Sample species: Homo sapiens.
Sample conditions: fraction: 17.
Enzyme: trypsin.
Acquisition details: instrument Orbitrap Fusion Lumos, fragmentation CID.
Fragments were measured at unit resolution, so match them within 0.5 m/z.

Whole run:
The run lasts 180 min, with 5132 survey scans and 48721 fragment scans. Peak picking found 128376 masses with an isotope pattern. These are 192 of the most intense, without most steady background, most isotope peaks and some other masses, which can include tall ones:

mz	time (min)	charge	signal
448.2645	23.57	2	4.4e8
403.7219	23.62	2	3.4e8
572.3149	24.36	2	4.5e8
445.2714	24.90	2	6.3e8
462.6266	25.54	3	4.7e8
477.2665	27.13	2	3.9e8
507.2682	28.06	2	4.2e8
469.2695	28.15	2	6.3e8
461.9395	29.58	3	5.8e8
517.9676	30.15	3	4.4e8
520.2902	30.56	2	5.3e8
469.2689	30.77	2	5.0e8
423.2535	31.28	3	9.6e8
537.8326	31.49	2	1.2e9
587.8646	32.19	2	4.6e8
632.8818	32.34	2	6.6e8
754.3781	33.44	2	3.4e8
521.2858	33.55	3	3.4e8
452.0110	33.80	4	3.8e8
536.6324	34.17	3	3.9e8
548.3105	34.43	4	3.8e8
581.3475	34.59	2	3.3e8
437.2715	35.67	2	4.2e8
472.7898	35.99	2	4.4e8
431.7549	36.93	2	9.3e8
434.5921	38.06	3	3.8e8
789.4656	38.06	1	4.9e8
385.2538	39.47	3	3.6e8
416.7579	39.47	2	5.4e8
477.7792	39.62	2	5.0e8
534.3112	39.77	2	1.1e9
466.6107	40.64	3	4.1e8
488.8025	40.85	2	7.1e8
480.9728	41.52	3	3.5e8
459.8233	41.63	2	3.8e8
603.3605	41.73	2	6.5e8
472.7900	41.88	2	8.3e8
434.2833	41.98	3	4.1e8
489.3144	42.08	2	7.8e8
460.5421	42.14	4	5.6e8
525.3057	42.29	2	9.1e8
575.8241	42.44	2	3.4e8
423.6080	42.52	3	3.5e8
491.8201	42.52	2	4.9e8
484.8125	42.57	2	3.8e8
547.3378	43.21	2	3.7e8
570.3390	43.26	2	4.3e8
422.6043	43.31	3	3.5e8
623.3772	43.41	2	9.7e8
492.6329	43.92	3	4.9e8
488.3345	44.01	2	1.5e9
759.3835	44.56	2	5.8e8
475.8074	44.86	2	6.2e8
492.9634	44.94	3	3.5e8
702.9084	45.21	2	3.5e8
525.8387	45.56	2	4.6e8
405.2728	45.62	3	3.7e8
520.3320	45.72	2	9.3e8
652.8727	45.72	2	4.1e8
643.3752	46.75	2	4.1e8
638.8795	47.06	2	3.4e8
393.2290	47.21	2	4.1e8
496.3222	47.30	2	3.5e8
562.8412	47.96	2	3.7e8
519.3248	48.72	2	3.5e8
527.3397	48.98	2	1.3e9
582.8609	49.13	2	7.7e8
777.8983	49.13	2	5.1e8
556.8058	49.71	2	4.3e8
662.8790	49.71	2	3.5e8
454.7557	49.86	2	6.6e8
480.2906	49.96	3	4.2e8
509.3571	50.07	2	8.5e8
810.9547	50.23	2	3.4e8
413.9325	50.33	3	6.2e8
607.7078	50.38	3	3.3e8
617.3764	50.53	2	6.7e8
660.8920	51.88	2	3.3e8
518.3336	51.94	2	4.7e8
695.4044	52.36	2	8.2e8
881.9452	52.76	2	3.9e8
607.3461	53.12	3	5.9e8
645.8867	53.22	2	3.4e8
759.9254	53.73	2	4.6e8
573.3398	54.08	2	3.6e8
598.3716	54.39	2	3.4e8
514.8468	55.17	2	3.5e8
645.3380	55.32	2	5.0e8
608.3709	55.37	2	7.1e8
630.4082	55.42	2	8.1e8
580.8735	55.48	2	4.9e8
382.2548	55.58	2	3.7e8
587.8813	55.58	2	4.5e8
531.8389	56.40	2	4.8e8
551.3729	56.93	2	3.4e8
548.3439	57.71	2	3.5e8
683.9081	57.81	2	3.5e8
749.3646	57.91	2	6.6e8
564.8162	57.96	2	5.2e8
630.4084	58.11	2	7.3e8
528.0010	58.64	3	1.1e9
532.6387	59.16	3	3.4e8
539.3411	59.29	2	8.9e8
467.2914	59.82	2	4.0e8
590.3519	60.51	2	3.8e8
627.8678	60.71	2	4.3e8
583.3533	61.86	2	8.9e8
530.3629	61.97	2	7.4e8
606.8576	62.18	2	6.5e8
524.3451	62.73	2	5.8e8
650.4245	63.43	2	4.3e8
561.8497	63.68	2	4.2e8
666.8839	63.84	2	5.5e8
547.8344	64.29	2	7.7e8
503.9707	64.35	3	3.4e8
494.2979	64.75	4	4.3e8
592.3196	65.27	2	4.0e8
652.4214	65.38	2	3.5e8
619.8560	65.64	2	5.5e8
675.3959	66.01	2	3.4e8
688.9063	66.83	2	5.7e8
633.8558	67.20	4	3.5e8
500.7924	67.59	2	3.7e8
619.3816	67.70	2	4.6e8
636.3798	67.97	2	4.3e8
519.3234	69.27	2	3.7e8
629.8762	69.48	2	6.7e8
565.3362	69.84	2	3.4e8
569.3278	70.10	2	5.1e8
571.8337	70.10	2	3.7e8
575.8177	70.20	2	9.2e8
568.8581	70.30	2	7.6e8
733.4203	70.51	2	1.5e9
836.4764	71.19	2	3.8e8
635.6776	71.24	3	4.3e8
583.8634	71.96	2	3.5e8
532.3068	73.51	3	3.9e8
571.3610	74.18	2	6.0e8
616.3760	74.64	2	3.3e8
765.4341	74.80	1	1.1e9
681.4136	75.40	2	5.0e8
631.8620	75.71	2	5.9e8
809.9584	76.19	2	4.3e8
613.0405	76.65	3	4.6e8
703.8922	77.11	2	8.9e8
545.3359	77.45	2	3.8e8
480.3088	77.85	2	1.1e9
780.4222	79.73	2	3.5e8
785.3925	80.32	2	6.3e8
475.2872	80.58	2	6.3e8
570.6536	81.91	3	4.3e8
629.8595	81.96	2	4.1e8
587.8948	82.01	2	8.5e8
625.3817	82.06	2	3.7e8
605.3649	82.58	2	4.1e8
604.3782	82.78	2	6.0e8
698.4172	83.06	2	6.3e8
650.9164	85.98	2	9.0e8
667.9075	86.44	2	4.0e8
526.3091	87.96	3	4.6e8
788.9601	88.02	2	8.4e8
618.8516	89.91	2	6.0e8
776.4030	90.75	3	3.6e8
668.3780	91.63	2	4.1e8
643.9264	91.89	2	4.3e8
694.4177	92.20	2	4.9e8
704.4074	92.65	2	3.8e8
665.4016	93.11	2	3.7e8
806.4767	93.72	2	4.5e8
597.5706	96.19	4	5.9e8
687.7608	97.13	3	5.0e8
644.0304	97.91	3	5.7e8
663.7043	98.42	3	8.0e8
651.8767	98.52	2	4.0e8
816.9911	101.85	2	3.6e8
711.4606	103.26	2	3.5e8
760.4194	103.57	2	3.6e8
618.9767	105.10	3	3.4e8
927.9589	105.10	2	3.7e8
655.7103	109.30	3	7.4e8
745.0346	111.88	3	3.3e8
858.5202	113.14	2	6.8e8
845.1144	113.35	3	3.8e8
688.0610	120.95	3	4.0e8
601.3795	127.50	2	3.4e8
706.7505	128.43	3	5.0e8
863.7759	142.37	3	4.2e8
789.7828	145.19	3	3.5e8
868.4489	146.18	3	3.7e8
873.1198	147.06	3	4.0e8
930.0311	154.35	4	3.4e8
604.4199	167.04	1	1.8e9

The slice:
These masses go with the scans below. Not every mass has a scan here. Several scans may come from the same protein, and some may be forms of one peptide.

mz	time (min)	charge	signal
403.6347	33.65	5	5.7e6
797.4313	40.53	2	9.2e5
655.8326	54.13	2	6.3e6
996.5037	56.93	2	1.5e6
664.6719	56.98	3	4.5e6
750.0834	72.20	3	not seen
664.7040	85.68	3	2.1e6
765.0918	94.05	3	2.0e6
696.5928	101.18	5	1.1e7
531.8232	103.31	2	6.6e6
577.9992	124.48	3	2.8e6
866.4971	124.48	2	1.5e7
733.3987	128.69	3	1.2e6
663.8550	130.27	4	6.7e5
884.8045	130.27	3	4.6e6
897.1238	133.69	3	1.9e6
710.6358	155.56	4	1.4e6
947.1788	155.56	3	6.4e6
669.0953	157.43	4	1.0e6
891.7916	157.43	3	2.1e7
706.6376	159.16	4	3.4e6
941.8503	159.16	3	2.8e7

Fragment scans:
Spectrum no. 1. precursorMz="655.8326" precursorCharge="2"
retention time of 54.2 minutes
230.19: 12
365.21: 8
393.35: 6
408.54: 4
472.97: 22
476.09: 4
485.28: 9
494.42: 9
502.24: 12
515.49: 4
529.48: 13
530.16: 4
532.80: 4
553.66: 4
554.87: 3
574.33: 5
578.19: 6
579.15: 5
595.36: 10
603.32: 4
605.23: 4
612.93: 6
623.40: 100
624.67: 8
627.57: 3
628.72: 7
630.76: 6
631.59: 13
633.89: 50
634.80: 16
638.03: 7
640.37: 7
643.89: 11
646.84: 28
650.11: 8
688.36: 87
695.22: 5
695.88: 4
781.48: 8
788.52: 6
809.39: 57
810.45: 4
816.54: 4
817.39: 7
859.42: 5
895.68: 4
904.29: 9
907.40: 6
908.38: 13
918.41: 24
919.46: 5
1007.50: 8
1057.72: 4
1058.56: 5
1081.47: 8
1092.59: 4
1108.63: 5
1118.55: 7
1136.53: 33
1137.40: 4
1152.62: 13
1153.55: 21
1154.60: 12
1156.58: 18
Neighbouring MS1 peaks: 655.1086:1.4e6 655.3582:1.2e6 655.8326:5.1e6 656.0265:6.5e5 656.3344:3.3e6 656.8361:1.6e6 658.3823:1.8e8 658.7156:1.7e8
Potential peptides:
  [+229.1629]-YTEWPTER [99%]
Source protein: Rho guanine nucleotide exchange factor 12 (ARHGEF12, Q9NZN5)
What each peak is: 502.24: y4, 688.36: y5 +W, 817.39: y6 +E, 918.41: y7 +T, 393.35: b1 +[+229.1629]-Y, 494.42: b2 +T, 623.40: b3 +E, 809.39: b4 +W, 1007.50: b6 +PT, 1136.53: b7 +E, 485.28: y4-17, 605.23: b3-18, 1118.55: b7-18, 365.21: a1, 595.36: a3, 781.48: a4, 1108.63: a7, 646.84: parent-18^2, 810.45: b4 M+1, 919.46: y7 M+1, 1137.40: b7 M+1

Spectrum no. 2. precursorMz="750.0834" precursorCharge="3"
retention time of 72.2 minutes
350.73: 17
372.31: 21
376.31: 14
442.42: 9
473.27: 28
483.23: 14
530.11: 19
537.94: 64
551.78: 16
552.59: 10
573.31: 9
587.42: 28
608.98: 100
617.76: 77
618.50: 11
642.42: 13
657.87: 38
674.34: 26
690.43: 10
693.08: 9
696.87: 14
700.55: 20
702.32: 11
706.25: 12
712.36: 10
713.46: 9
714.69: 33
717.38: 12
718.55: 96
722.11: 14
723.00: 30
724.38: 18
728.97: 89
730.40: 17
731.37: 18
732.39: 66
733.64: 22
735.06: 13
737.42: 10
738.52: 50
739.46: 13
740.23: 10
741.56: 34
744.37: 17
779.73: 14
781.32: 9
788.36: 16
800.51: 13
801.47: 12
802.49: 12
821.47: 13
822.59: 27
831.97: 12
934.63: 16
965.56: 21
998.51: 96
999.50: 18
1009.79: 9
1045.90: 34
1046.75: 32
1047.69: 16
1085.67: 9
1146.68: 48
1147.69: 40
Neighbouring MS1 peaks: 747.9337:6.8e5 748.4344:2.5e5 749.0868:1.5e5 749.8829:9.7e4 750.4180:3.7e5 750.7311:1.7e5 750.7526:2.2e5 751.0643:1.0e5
Potential peptides:
  [+229.1629]-K[+229.1629]IC[+47.9847]NHPDLFSGGPK[+229.1629] [85%]
Source protein: DNA excision repair protein ERCC-6 (ERCC6, Q03468)
What each peak is: 376.31: y1 +K[+229.1629], 473.27: y2 +P, 674.34: y5 +SGG, 821.47: y6 +F, 934.63: y7 +L, 1146.68: y9 +PD, 642.42: y10^2 +H, 700.55: b2 +[+229.1629]-K[+229.1629]I, 350.73: b2^2, 965.56: b4 +C[+47.9847]N, 483.23: b4^2, 551.78: b5^2 +H, 657.87: b7^2 +PD, 714.69: b8^2 +L, 587.42: y4 or b1, 822.59: b10-18^2 or y13-18^2, 744.37: parent-18^3, 1147.69: y9 M+1

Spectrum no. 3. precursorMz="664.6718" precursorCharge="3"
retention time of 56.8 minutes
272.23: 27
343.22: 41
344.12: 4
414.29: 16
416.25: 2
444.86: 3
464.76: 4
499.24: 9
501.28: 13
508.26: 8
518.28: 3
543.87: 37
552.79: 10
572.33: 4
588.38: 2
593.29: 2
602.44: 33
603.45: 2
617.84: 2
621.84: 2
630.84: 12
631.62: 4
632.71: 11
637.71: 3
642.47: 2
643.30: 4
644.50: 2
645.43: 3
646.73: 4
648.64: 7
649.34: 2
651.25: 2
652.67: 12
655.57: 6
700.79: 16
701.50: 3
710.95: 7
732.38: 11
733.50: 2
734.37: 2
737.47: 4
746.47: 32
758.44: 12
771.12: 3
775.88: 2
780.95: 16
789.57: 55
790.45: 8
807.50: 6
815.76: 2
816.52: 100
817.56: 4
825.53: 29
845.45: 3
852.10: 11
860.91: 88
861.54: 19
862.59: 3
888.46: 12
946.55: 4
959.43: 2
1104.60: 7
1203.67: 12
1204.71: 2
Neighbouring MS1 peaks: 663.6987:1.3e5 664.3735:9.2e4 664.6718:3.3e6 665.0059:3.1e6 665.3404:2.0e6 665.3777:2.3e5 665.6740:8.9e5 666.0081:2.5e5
Potential peptides:
  [+229.1629]-SVGDGLSTSAVGC[+57.0215]ASAAPR [99%]
Source protein: DNA excision repair protein ERCC-6 (ERCC6, Q03468)
What each peak is: 272.23: y2 +PR, 343.22: y3 +A, 414.29: y4 +A, 501.28: y5 +S, 572.33: y6 +A, 732.38: y7 +C[+57.0215], 888.46: y9 +VG, 444.86: y9^2, 959.43: y10 +A, 617.84: y13^2 +STS, 416.25: b2 +[+229.1629]-SV, 588.38: b4 +GD, 645.43: b5 +G, 758.44: b6 +L, 845.45: b7 +S, 946.55: b8 +T, 1104.60: b10 +SA, 552.79: b10^2, 1203.67: b11 +V, 602.44: b11^2, 630.84: b12^2 +G, 710.95: b13^2 +C[+57.0215], 746.47: b14^2 +A, 825.53: b16^2 +SA, 860.91: b17^2 +A, 508.26: b9-18^2, 543.87: b10-18^2, 621.84: b12-18^2, 737.47: b14-18^2, 780.95: b15-18^2, 816.52: b16-18^2, 852.10: b17-18^2, 733.50: y7 M+1, 1204.71: b11 M+1

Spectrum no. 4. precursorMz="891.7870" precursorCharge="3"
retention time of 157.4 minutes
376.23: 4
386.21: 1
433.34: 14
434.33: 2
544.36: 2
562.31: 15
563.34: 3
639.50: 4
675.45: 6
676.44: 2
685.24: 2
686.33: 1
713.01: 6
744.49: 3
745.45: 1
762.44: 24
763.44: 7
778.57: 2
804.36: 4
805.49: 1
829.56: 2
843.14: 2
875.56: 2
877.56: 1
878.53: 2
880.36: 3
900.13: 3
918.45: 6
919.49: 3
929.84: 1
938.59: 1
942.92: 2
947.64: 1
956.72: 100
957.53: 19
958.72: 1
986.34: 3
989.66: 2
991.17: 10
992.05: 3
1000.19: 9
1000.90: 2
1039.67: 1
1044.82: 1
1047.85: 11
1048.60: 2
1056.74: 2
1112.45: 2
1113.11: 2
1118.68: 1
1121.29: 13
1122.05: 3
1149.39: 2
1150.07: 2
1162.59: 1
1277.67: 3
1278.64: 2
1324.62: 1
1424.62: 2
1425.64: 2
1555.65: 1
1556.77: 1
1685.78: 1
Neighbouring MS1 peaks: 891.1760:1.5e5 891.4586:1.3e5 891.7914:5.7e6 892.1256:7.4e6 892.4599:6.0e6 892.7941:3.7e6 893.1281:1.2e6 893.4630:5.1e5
Potential peptides:
  [+229.1629]-VFQAENPFDFMENISLEGK[+229.1629] [90%]
Source protein: Ribonucleoside-diphosphate reductase subunit M2 B (RRM2B, Q7LG56)
What each peak is: 376.23: y1 +K[+229.1629], 433.34: y2 +G, 562.31: y3 +E, 762.44: y5 +SL, 875.56: y6 +I, 804.36: b5, 918.45: b6 +N, 1277.67: b9 +PFD, 639.50: b9^2, 713.01: b10^2 +F, 843.14: b12^2 +ME, 900.13: b13^2 +N, 956.72: b14^2 +I, 1121.29: b17^2 +SLE, 744.49: y5-18, 1047.85: b16-18^2, 991.17: b15-18^2 or y15-18^2, 1000.19: y15^2 or b15^2, 434.33: y2 M+1, 563.34: y3 M+1, 745.45: y5-18 M+1, 763.44: y5 M+1, 805.49: b5 M+1, 919.49: b6 M+1, 1278.64: b9 M+1

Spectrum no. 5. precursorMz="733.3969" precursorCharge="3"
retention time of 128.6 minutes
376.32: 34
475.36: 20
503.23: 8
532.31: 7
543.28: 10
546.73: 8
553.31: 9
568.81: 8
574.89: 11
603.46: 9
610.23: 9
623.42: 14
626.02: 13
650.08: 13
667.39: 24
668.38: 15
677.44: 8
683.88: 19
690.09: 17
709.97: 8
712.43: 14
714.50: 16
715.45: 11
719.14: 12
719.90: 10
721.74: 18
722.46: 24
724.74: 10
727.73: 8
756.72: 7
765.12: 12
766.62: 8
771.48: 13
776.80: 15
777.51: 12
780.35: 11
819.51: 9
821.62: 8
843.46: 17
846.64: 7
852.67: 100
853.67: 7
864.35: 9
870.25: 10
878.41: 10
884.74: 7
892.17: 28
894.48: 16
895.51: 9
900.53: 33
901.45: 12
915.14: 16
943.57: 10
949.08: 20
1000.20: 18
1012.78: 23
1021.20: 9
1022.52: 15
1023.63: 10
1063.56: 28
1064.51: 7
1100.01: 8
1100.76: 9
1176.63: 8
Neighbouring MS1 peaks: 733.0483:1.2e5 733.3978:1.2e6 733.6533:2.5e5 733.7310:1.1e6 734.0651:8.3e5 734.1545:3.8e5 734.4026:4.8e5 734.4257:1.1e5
Potential peptides:
  [+229.1629]-LAELDEYLQNLNHIQR [99%]
Source protein: Cytoplasmic dynein 2 heavy chain 1 (DYNC2H1, Q8NCM8)
What each peak is: 553.31: y4, 667.39: y5 +N, 780.35: y6 +L, 894.48: y7 +N, 1022.52: y8 +Q, 568.81: y9^2 +L, 650.08: y10^2 +Y, 714.50: y11^2 +E, 543.28: b3 +[+229.1629]-LAE, 771.48: b5 +LD, 900.53: b6 +E, 1063.56: b7 +Y, 532.31: b7^2, 1176.63: b8 +L, 709.97: b10^2 +QN, 766.62: b11^2 +L, 892.17: b13^2 +NH, 1012.78: b15^2 +IQ, 727.73: parent-18^3, 895.51: y7 M+1, 901.45: b6 M+1, 1023.63: y8 M+1, 1064.51: b7 M+1

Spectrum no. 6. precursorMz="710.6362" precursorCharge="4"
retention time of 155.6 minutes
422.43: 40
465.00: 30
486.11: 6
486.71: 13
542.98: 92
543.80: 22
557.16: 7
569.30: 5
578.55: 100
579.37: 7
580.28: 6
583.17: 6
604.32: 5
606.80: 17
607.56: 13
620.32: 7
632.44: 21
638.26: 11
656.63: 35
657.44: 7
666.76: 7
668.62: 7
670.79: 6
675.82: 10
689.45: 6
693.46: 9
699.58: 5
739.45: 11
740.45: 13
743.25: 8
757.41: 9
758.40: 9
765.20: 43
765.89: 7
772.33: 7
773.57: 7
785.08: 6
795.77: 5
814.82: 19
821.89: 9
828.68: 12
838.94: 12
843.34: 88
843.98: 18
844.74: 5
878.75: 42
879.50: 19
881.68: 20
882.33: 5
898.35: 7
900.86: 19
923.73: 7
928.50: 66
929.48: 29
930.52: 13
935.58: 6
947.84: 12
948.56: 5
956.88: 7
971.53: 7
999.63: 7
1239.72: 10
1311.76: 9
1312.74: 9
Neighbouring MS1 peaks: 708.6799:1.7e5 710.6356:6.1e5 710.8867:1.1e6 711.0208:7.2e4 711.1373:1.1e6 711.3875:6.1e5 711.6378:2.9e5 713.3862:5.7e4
Potential peptides:
  [+229.1629]-GGGEELAQLAGVPFLGSVPLDPALM[+15.9949]R [90%]
Source protein: Cytosolic Fe-S cluster assembly factor NUBP2 (NUBP2, Q9Y5Y2)
What each peak is: 928.50: y8, 465.00: y8^2, 765.20: y14^2, 814.82: y15^2 +V, 878.75: y17^2 +AG, 772.33: b6, 422.43: b7^2 +A, 971.53: b8 +Q, 542.98: b9^2 +L, 578.55: b10^2 +A, 1311.76: b12 +GV, 656.63: b12^2, 1239.72: y24-18^2, 843.34: b7 or y16^2, 929.48: y8 M+1

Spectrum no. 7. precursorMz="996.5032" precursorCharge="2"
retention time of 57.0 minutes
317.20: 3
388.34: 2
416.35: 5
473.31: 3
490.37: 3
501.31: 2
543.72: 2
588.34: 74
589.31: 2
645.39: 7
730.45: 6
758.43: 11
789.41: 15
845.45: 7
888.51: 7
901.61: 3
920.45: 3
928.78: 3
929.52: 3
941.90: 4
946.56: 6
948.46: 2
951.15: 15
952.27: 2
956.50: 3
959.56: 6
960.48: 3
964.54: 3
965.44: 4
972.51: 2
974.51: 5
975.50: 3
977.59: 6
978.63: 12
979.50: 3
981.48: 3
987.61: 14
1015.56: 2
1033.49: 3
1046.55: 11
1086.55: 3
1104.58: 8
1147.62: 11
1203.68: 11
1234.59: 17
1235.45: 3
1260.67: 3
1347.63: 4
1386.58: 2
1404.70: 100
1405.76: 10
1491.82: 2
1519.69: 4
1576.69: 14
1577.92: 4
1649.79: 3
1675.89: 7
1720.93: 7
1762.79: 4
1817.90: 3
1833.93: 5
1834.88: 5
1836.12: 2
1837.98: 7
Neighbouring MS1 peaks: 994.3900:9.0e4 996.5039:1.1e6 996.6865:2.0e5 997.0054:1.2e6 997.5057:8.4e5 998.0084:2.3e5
The same neutral mass as scan 3, at another charge and at about the same time. Shared peaks include scan 3's b6, b7, b8, b10, b11, y5, y9 and y10.
Potential peptides:
  [+229.1629]-SVGDGLSTSAVGC[+57.0215]ASAAPR [99%]
Source protein: DNA excision repair protein ERCC-6 (ERCC6, Q03468)
What each peak is: 501.31: y5, 789.41: y8 +GC[+57.0215]A, 888.51: y9 +V, 959.56: y10 +A, 1046.55: y11 +S, 1147.62: y12 +T, 1234.59: y13 +S, 1347.63: y14 +L, 1404.70: y15 +G, 1519.69: y16 +D, 1576.69: y17 +G, 1675.89: y18 +V, 317.20: b1 +[+229.1629]-S, 416.35: b2 +V, 473.31: b3 +G, 588.34: b4 +D, 645.39: b5 +G, 758.43: b6 +L, 845.45: b7 +S, 946.56: b8 +T, 1033.49: b9 +S, 1104.58: b10 +A, 1203.68: b11 +V, 1260.67: b12 +G, 1491.82: b14 +C[+57.0215]A, 1649.79: b16 +SA, 1720.93: b17 +A, 1817.90: b18 +P, 929.52: b8-17, 1015.56: b9-18, 1086.55: b10-18, 388.34: a2, 730.45: a6, 987.61: parent-18^2, 589.31: b4 M+1, 960.48: y10 M+1, 1235.45: y13 M+1, 1405.76: y15 M+1

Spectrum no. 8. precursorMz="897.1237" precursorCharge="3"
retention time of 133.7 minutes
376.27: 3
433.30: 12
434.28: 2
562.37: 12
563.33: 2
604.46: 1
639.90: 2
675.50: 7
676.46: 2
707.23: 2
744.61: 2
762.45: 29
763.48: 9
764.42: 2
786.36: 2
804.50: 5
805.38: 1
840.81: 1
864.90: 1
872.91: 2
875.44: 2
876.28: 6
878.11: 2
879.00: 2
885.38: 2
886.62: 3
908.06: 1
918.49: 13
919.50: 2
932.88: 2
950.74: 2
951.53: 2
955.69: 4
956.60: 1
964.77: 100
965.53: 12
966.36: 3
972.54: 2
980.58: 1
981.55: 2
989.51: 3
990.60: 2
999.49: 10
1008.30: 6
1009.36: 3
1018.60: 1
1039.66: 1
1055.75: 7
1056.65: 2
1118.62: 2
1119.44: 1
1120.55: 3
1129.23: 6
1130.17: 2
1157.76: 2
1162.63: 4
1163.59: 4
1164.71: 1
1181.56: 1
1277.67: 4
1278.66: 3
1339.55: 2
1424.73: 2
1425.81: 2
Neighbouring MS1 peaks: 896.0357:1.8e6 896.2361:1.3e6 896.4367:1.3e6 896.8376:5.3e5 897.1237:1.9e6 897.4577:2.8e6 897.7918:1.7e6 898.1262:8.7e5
Relative to scan 4, the neutral mass is about 16.01 Da heavier. Recurring here: scan 4's b5, b6, b9, y1, y2, y3, y5 and y6. Shifted by that mass, divided by the ion's charge: that scan's b14^2 to 964.77, b17^2 to 1129.23.
Potential peptides:
  [+229.1629]-VFQAENPFDFM[+15.9949]ENISLEGK[+229.1629] [99%]
Source protein: Ribonucleoside-diphosphate reductase subunit M2 B (RRM2B, Q7LG56)
What each peak is: 376.27: y1 +K[+229.1629], 433.30: y2 +G, 562.37: y3 +E, 762.45: y5 +SL, 875.44: y6 +I, 989.51: y7 +N, 886.62: y13^2, 804.50: b5, 918.49: b6 +N, 1162.63: b8 +PF, 1277.67: b9 +D, 1424.73: b10 +F, 964.77: b14^2, 1129.23: b17^2 +SLE, 955.69: b14-18^2, 1055.75: b16-18^2, 434.28: y2 M+1, 563.33: y3 M+1, 763.48: y5 M+1, 805.38: b5 M+1, 919.50: b6 M+1, 990.60: y7 M+1, 1278.66: b9 M+1, 1425.81: b10 M+1

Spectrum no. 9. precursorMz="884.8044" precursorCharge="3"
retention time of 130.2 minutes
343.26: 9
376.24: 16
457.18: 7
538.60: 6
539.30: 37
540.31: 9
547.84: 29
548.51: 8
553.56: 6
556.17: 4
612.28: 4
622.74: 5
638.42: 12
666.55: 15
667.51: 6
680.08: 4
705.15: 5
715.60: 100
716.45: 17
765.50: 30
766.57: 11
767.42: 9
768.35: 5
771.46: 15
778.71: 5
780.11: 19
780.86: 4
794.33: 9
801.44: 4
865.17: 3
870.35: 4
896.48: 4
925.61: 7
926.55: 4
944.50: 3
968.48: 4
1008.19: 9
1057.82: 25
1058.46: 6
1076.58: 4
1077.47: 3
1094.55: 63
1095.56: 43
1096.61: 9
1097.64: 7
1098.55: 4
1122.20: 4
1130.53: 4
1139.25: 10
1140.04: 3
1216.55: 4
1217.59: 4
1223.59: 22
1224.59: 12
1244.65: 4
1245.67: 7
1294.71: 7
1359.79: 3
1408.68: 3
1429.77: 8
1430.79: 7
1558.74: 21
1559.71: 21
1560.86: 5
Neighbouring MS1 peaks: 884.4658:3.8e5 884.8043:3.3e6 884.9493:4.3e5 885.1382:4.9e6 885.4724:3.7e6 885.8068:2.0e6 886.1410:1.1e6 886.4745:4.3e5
Potential peptides:
  [+229.1629]-IPLIVC[+57.0215]GDFNAEPTEEVYK[+229.1629] [99%]
Source protein: Nocturnin (NOCT, Q9UK39)
What each peak is: 376.24: y1 +K[+229.1629], 539.30: y2 +Y, 638.42: y3 +V, 767.42: y4 +E, 896.48: y5 +E, 1094.55: y7 +PT, 547.84: y7^2, 1223.59: y8 +E, 612.28: y8^2, 1294.71: y9 +A, 1408.68: y10 +N, 944.50: y14^2, 343.26: b1 +[+229.1629]-I, 666.55: b4 +PLI, 765.50: b5 +V, 925.61: b6 +C[+57.0215], 1097.64: b8 +GD, 1244.65: b9 +F, 622.74: b9^2, 680.08: b10^2 +N, 1429.77: b11 +A, 715.60: b11^2, 1558.74: b12 +E, 780.11: b12^2, 1008.19: b16^2, 1057.82: b17^2 +V, 1139.25: b18^2 +Y, 1076.58: y7-18, 540.31: y2 M+1, 667.51: b4 M+1, 766.57: b5 M+1, 768.35: y4 M+1, 926.55: b6 M+1, 1077.47: y7-18 M+1, 1095.56: y7 M+1, 1098.55: b8 M+1, 1224.59: y8 M+1, 1430.79: b11 M+1, 1559.71: b12 M+1

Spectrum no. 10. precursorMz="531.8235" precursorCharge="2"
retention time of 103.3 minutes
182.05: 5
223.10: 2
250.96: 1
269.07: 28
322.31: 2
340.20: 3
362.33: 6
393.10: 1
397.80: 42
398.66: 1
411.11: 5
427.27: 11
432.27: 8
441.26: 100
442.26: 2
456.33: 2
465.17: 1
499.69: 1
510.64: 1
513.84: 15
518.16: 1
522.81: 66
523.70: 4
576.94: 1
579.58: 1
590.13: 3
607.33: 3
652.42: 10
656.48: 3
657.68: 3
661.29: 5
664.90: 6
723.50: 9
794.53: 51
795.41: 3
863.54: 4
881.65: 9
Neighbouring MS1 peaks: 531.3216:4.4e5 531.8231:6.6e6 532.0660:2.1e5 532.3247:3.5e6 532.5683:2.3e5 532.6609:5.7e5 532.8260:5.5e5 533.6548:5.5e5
Potential peptides:
  [+229.1629]-ILPVAASY [99%]
Source protein: Gamma-tubulin complex component 2 (TUBGCP2, Q9BSJ2)
What each peak is: 182.05: y1 +Y, 269.07: y2 +S, 340.20: y3 +A, 411.11: y4 +A, 607.33: y6 +PV, 456.33: b2 +[+229.1629]-IL, 652.42: b4 +PV, 723.50: b5 +A, 794.53: b6 +A, 881.65: b7 +S, 863.54: b7-18, 522.81: parent-18^2, 795.41: b6 M+1

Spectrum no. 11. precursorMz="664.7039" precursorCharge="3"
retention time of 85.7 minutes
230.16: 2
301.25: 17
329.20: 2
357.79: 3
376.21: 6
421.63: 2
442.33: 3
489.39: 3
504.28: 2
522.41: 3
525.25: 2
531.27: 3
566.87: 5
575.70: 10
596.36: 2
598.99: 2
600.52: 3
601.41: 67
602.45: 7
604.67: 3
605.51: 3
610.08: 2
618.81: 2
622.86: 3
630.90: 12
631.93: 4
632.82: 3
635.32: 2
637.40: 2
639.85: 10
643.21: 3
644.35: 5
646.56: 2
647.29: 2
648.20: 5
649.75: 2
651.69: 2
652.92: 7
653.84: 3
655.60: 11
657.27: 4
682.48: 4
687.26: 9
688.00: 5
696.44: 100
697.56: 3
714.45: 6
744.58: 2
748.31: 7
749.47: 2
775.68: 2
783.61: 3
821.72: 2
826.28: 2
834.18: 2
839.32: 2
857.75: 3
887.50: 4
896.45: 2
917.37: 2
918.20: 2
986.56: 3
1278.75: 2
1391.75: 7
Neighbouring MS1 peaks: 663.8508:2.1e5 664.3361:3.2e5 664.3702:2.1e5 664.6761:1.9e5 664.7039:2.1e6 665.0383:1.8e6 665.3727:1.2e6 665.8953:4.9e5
Potential peptides:
  [+229.1629]-TGQMTPFGTQIPQK[+229.1629] [99%]
Source protein: DNA excision repair protein ERCC-6 (ERCC6, Q03468)
What each peak is: 376.21: y1 +K[+229.1629], 504.28: y2 +Q, 601.41: y3 +P, 301.25: y3^2, 714.45: y4 +I, 357.79: y4^2, 622.86: y9^2, 647.29: b4, 748.31: b5 +T, 525.25: b8^2 +PFG, 575.70: b9^2 +T, 1278.75: b10 +Q, 639.85: b10^2, 1391.75: b11 +I, 566.87: b9-18^2, 630.90: b10-18^2, 687.26: b11-18^2, 696.44: b11^2 or y4-18, 602.45: y3 M+1, 749.47: b5 M+1

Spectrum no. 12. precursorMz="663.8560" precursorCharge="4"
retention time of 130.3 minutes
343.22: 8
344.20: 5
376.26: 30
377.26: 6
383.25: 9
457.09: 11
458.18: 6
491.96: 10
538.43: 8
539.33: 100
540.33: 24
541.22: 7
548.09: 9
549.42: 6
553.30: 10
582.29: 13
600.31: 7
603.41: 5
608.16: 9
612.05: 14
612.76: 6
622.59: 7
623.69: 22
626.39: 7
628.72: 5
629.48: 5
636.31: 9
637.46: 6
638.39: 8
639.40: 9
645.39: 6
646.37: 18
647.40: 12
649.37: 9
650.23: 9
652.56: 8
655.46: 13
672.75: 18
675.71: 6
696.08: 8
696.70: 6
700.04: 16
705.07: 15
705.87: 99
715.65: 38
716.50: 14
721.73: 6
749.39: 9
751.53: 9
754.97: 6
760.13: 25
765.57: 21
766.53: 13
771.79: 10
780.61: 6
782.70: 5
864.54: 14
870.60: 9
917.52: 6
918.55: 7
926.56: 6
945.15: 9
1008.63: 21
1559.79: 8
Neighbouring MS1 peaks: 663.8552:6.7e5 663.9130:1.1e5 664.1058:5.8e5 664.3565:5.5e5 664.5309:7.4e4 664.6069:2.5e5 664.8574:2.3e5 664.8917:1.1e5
Same neutral mass as scan 9, at another charge and at about the same time. Shared peaks include that scan's b1, b5, b11^2, y1, y2, y3 and y7^2.
Potential peptides:
  [+229.1629]-IPLIVC[+57.0215]GDFNAEPTEEVYK[+229.1629] [99%]
Source protein: Nocturnin (NOCT, Q9UK39)
What each peak is: 376.26: y1 +K[+229.1629], 539.33: y2 +Y, 638.39: y3 +V, 548.09: y7^2, 705.07: y10^2 +NAE, 864.54: y13^2 +GDF, 343.22: b1 +[+229.1629]-I, 553.30: b3 +PL, 765.57: b5 +IV, 491.96: b7^2 +C[+57.0215]G, 715.65: b11^2, 749.39: y4-18, 696.08: y10-18^2, 377.26: y1 M+1, 540.33: y2 M+1, 766.53: b5 M+1

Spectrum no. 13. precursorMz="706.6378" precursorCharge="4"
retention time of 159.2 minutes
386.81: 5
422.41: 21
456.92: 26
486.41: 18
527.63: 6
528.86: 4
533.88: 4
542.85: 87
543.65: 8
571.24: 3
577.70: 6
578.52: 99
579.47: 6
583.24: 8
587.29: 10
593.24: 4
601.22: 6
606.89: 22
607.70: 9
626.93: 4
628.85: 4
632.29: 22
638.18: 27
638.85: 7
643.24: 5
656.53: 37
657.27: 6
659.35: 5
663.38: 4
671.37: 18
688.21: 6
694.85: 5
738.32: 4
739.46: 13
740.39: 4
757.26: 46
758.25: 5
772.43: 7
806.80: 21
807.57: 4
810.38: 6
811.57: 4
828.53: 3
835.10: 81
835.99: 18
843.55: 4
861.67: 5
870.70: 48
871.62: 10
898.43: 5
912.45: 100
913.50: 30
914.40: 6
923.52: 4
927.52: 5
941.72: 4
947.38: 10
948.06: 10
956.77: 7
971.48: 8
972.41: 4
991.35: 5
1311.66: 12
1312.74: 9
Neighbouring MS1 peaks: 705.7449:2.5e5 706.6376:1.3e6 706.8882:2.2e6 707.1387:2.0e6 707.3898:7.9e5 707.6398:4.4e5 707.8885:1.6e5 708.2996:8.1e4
Against scan 6, the neutral mass is about 15.99 Da lighter. Recurring here: that scan's b6, b7^2, b8, b9^2, b12 and b12^2. Shifted by that mass, divided by the ion's charge: that scan's y8 to 912.45, y8^2 to 456.92, y14^2 to 757.26, y15^2 to 806.80, y17^2 to 870.70.
Potential peptides:
  [+229.1629]-GGGEELAQLAGVPFLGSVPLDPALMR [90%]
Source protein: Cytosolic Fe-S cluster assembly factor NUBP2 (NUBP2, Q9Y5Y2)
What each peak is: 587.29: y5, 912.45: y8 +PLD, 456.92: y8^2, 757.26: y14^2, 806.80: y15^2 +V, 870.70: y17^2 +AG, 659.35: b5, 772.43: b6 +L, 843.55: b7 +A, 422.41: b7^2, 971.48: b8 +Q, 486.41: b8^2, 542.85: b9^2 +L, 606.89: b11^2 +AG, 1311.66: b12 +V, 656.53: b12^2, 947.38: b18-18^2, 578.52: y11^2 or b10^2, 835.10: y16^2 or b15^2, 913.50: y8 M+1, 972.41: b8 M+1, 1312.74: b12 M+1

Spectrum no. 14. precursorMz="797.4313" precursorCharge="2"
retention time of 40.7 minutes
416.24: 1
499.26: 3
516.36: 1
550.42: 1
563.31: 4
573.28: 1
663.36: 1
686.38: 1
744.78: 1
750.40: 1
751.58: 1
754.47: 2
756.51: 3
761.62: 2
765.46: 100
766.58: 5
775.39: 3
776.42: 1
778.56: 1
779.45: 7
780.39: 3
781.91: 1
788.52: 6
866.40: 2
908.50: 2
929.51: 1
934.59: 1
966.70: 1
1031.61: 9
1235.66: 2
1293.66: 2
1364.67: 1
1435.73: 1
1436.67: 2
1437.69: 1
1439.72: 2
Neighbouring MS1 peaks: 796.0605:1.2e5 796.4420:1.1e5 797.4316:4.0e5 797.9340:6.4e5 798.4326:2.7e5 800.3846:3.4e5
Potential peptides:
  [+229.1629]-EGM[+15.9949]PPSSLSSK[+229.1629] [90%]
Source protein: RAB11-binding protein RELCH (RELCH, Q9P260)
What each peak is: 1031.61: y8, 563.31: b3 +[+229.1629]-EGM[+15.9949], 788.52: parent-18^2

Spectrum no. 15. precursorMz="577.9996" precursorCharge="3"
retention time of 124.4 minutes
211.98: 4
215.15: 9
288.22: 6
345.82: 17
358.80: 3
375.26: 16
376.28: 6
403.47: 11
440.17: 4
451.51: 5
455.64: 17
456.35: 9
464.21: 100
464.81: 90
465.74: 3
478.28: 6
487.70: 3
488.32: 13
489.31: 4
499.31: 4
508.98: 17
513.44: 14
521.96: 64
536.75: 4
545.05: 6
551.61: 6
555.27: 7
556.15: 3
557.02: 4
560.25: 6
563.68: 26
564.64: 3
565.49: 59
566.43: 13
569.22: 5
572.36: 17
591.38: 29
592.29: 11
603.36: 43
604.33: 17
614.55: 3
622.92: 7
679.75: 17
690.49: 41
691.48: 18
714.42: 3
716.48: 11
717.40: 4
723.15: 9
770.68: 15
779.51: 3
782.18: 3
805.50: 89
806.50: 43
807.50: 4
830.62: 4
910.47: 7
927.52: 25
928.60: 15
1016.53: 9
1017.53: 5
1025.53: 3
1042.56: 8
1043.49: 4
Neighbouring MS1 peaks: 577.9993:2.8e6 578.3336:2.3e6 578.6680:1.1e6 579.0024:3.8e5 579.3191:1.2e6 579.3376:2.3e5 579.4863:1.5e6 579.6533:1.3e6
Potential peptides:
  [+229.1629]-TFLVDPNLDLSIR [99%]
Source protein: Gamma-tubulin complex component 2 (TUBGCP2, Q9BSJ2)
What each peak is: 288.22: y2 +IR, 375.26: y3 +S, 488.32: y4 +L, 603.36: y5 +D, 716.48: y6 +L, 358.80: y6^2, 830.62: y7 +N, 927.52: y8 +P, 464.21: y8^2, 1042.56: y9 +D, 521.96: y9^2, 478.28: b2 +[+229.1629]-TF, 591.38: b3 +L, 690.49: b4 +V, 345.82: b4^2, 805.50: b5 +D, 403.47: b5^2, 1016.53: b7 +PN, 508.98: b7^2, 565.49: b8^2 +L, 622.92: b9^2 +D, 679.75: b10^2 +L, 723.15: b11^2 +S, 779.51: b12^2 +I, 910.47: y8-17, 1025.53: y9-17, 770.68: b12-18^2, 572.36: parent-18^3, 489.31: y4 M+1, 592.29: b3 M+1, 604.33: y5 M+1, 691.48: b4 M+1, 717.40: y6 M+1, 806.50: b5 M+1, 928.60: y8 M+1, 1017.53: b7 M+1, 1043.49: y9 M+1

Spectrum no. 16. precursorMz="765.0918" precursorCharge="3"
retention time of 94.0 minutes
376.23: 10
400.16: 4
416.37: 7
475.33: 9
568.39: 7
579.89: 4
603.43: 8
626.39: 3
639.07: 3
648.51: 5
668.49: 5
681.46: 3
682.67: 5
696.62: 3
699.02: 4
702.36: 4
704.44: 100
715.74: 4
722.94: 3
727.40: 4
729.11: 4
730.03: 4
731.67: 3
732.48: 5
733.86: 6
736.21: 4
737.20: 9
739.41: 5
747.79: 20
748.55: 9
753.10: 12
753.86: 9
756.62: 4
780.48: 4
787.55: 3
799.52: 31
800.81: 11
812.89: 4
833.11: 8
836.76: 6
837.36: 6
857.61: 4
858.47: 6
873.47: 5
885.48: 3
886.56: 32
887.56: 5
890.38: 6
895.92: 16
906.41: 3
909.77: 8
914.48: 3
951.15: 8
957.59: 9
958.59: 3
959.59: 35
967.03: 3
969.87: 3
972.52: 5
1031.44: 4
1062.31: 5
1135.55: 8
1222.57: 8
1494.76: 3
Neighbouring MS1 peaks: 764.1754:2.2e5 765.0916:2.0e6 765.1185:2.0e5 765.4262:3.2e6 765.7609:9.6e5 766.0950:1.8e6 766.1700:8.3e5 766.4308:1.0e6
Potential peptides:
  [+229.1629]-SVPITMGGYSNASPVQVK[+229.1629] [99%]
Source protein: DNA excision repair protein ERCC-6 (ERCC6, Q03468)
What each peak is: 376.23: y1 +K[+229.1629], 475.33: y2 +V, 603.43: y3 +Q, 799.52: y5 +PV, 886.56: y6 +S, 957.59: y7 +A, 579.89: y9^2 +SN, 416.37: b2 +[+229.1629]-SV, 626.39: b4 +PI, 727.40: b5 +T, 858.47: b6 +M, 972.52: b8 +GG, 1135.55: b9 +Y, 568.39: b9^2, 1222.57: b10 +S, 704.44: b12^2 +NA, 1494.76: b13 +S, 747.79: b13^2, 959.59: b17^2, 887.56: y6 M+1, 958.59: y7 M+1

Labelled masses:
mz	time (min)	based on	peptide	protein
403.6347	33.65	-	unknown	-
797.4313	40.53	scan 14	[+229.1629]-EGM[+15.9949]PPSSLSSK[+229.1629]	RELCH
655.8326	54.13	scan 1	[+229.1629]-YTEWPTER	ARHGEF12
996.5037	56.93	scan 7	[+229.1629]-SVGDGLSTSAVGC[+57.0215]ASAAPR	ERCC6
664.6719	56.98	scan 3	[+229.1629]-SVGDGLSTSAVGC[+57.0215]ASAAPR	ERCC6
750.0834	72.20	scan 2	[+229.1629]-K[+229.1629]IC[+47.9847]NHPDLFSGGPK[+229.1629]	ERCC6
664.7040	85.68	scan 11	[+229.1629]-TGQMTPFGTQIPQK[+229.1629]	ERCC6
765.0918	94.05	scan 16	[+229.1629]-SVPITMGGYSNASPVQVK[+229.1629]	ERCC6
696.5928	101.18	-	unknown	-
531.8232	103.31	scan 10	[+229.1629]-ILPVAASY	TUBGCP2
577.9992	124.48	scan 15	[+229.1629]-TFLVDPNLDLSIR	TUBGCP2
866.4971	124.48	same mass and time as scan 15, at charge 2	[+229.1629]-TFLVDPNLDLSIR	TUBGCP2
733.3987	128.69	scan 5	[+229.1629]-LAELDEYLQNLNHIQR	DYNC2H1
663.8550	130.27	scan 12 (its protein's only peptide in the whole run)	[+229.1629]-IPLIVC[+57.0215]GDFNAEPTEEVYK[+229.1629]	NOCT (rests on one peptide)
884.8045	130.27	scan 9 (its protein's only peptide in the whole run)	[+229.1629]-IPLIVC[+57.0215]GDFNAEPTEEVYK[+229.1629]	NOCT (rests on one peptide)
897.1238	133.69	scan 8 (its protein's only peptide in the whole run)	[+229.1629]-VFQAENPFDFM[+15.9949]ENISLEGK[+229.1629]	RRM2B (rests on one peptide)
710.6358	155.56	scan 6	[+229.1629]-GGGEELAQLAGVPFLGSVPLDPALM[+15.9949]R	NUBP2
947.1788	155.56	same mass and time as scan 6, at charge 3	[+229.1629]-GGGEELAQLAGVPFLGSVPLDPALM[+15.9949]R	NUBP2
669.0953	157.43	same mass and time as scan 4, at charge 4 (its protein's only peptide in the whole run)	[+229.1629]-VFQAENPFDFMENISLEGK[+229.1629]	RRM2B (rests on one peptide)
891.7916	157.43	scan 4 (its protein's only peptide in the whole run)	[+229.1629]-VFQAENPFDFMENISLEGK[+229.1629]	RRM2B (rests on one peptide)
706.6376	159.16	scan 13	[+229.1629]-GGGEELAQLAGVPFLGSVPLDPALMR	NUBP2
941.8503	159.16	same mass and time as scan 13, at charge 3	[+229.1629]-GGGEELAQLAGVPFLGSVPLDPALMR	NUBP2

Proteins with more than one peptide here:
- Scans 2, 3, 7, 11 and 16: 4 peptides of DNA excision repair protein ERCC-6 (ERCC6, Q03468). These scans cover residues 49-67, 242-255, 708-725 and 804-817 of its 1493 residues.
- Scans 10 and 15: 2 peptides of Gamma-tubulin complex component 2 (TUBGCP2, Q9BSJ2). These scans cover residues 245-257 and 263-270 of its 902 residues.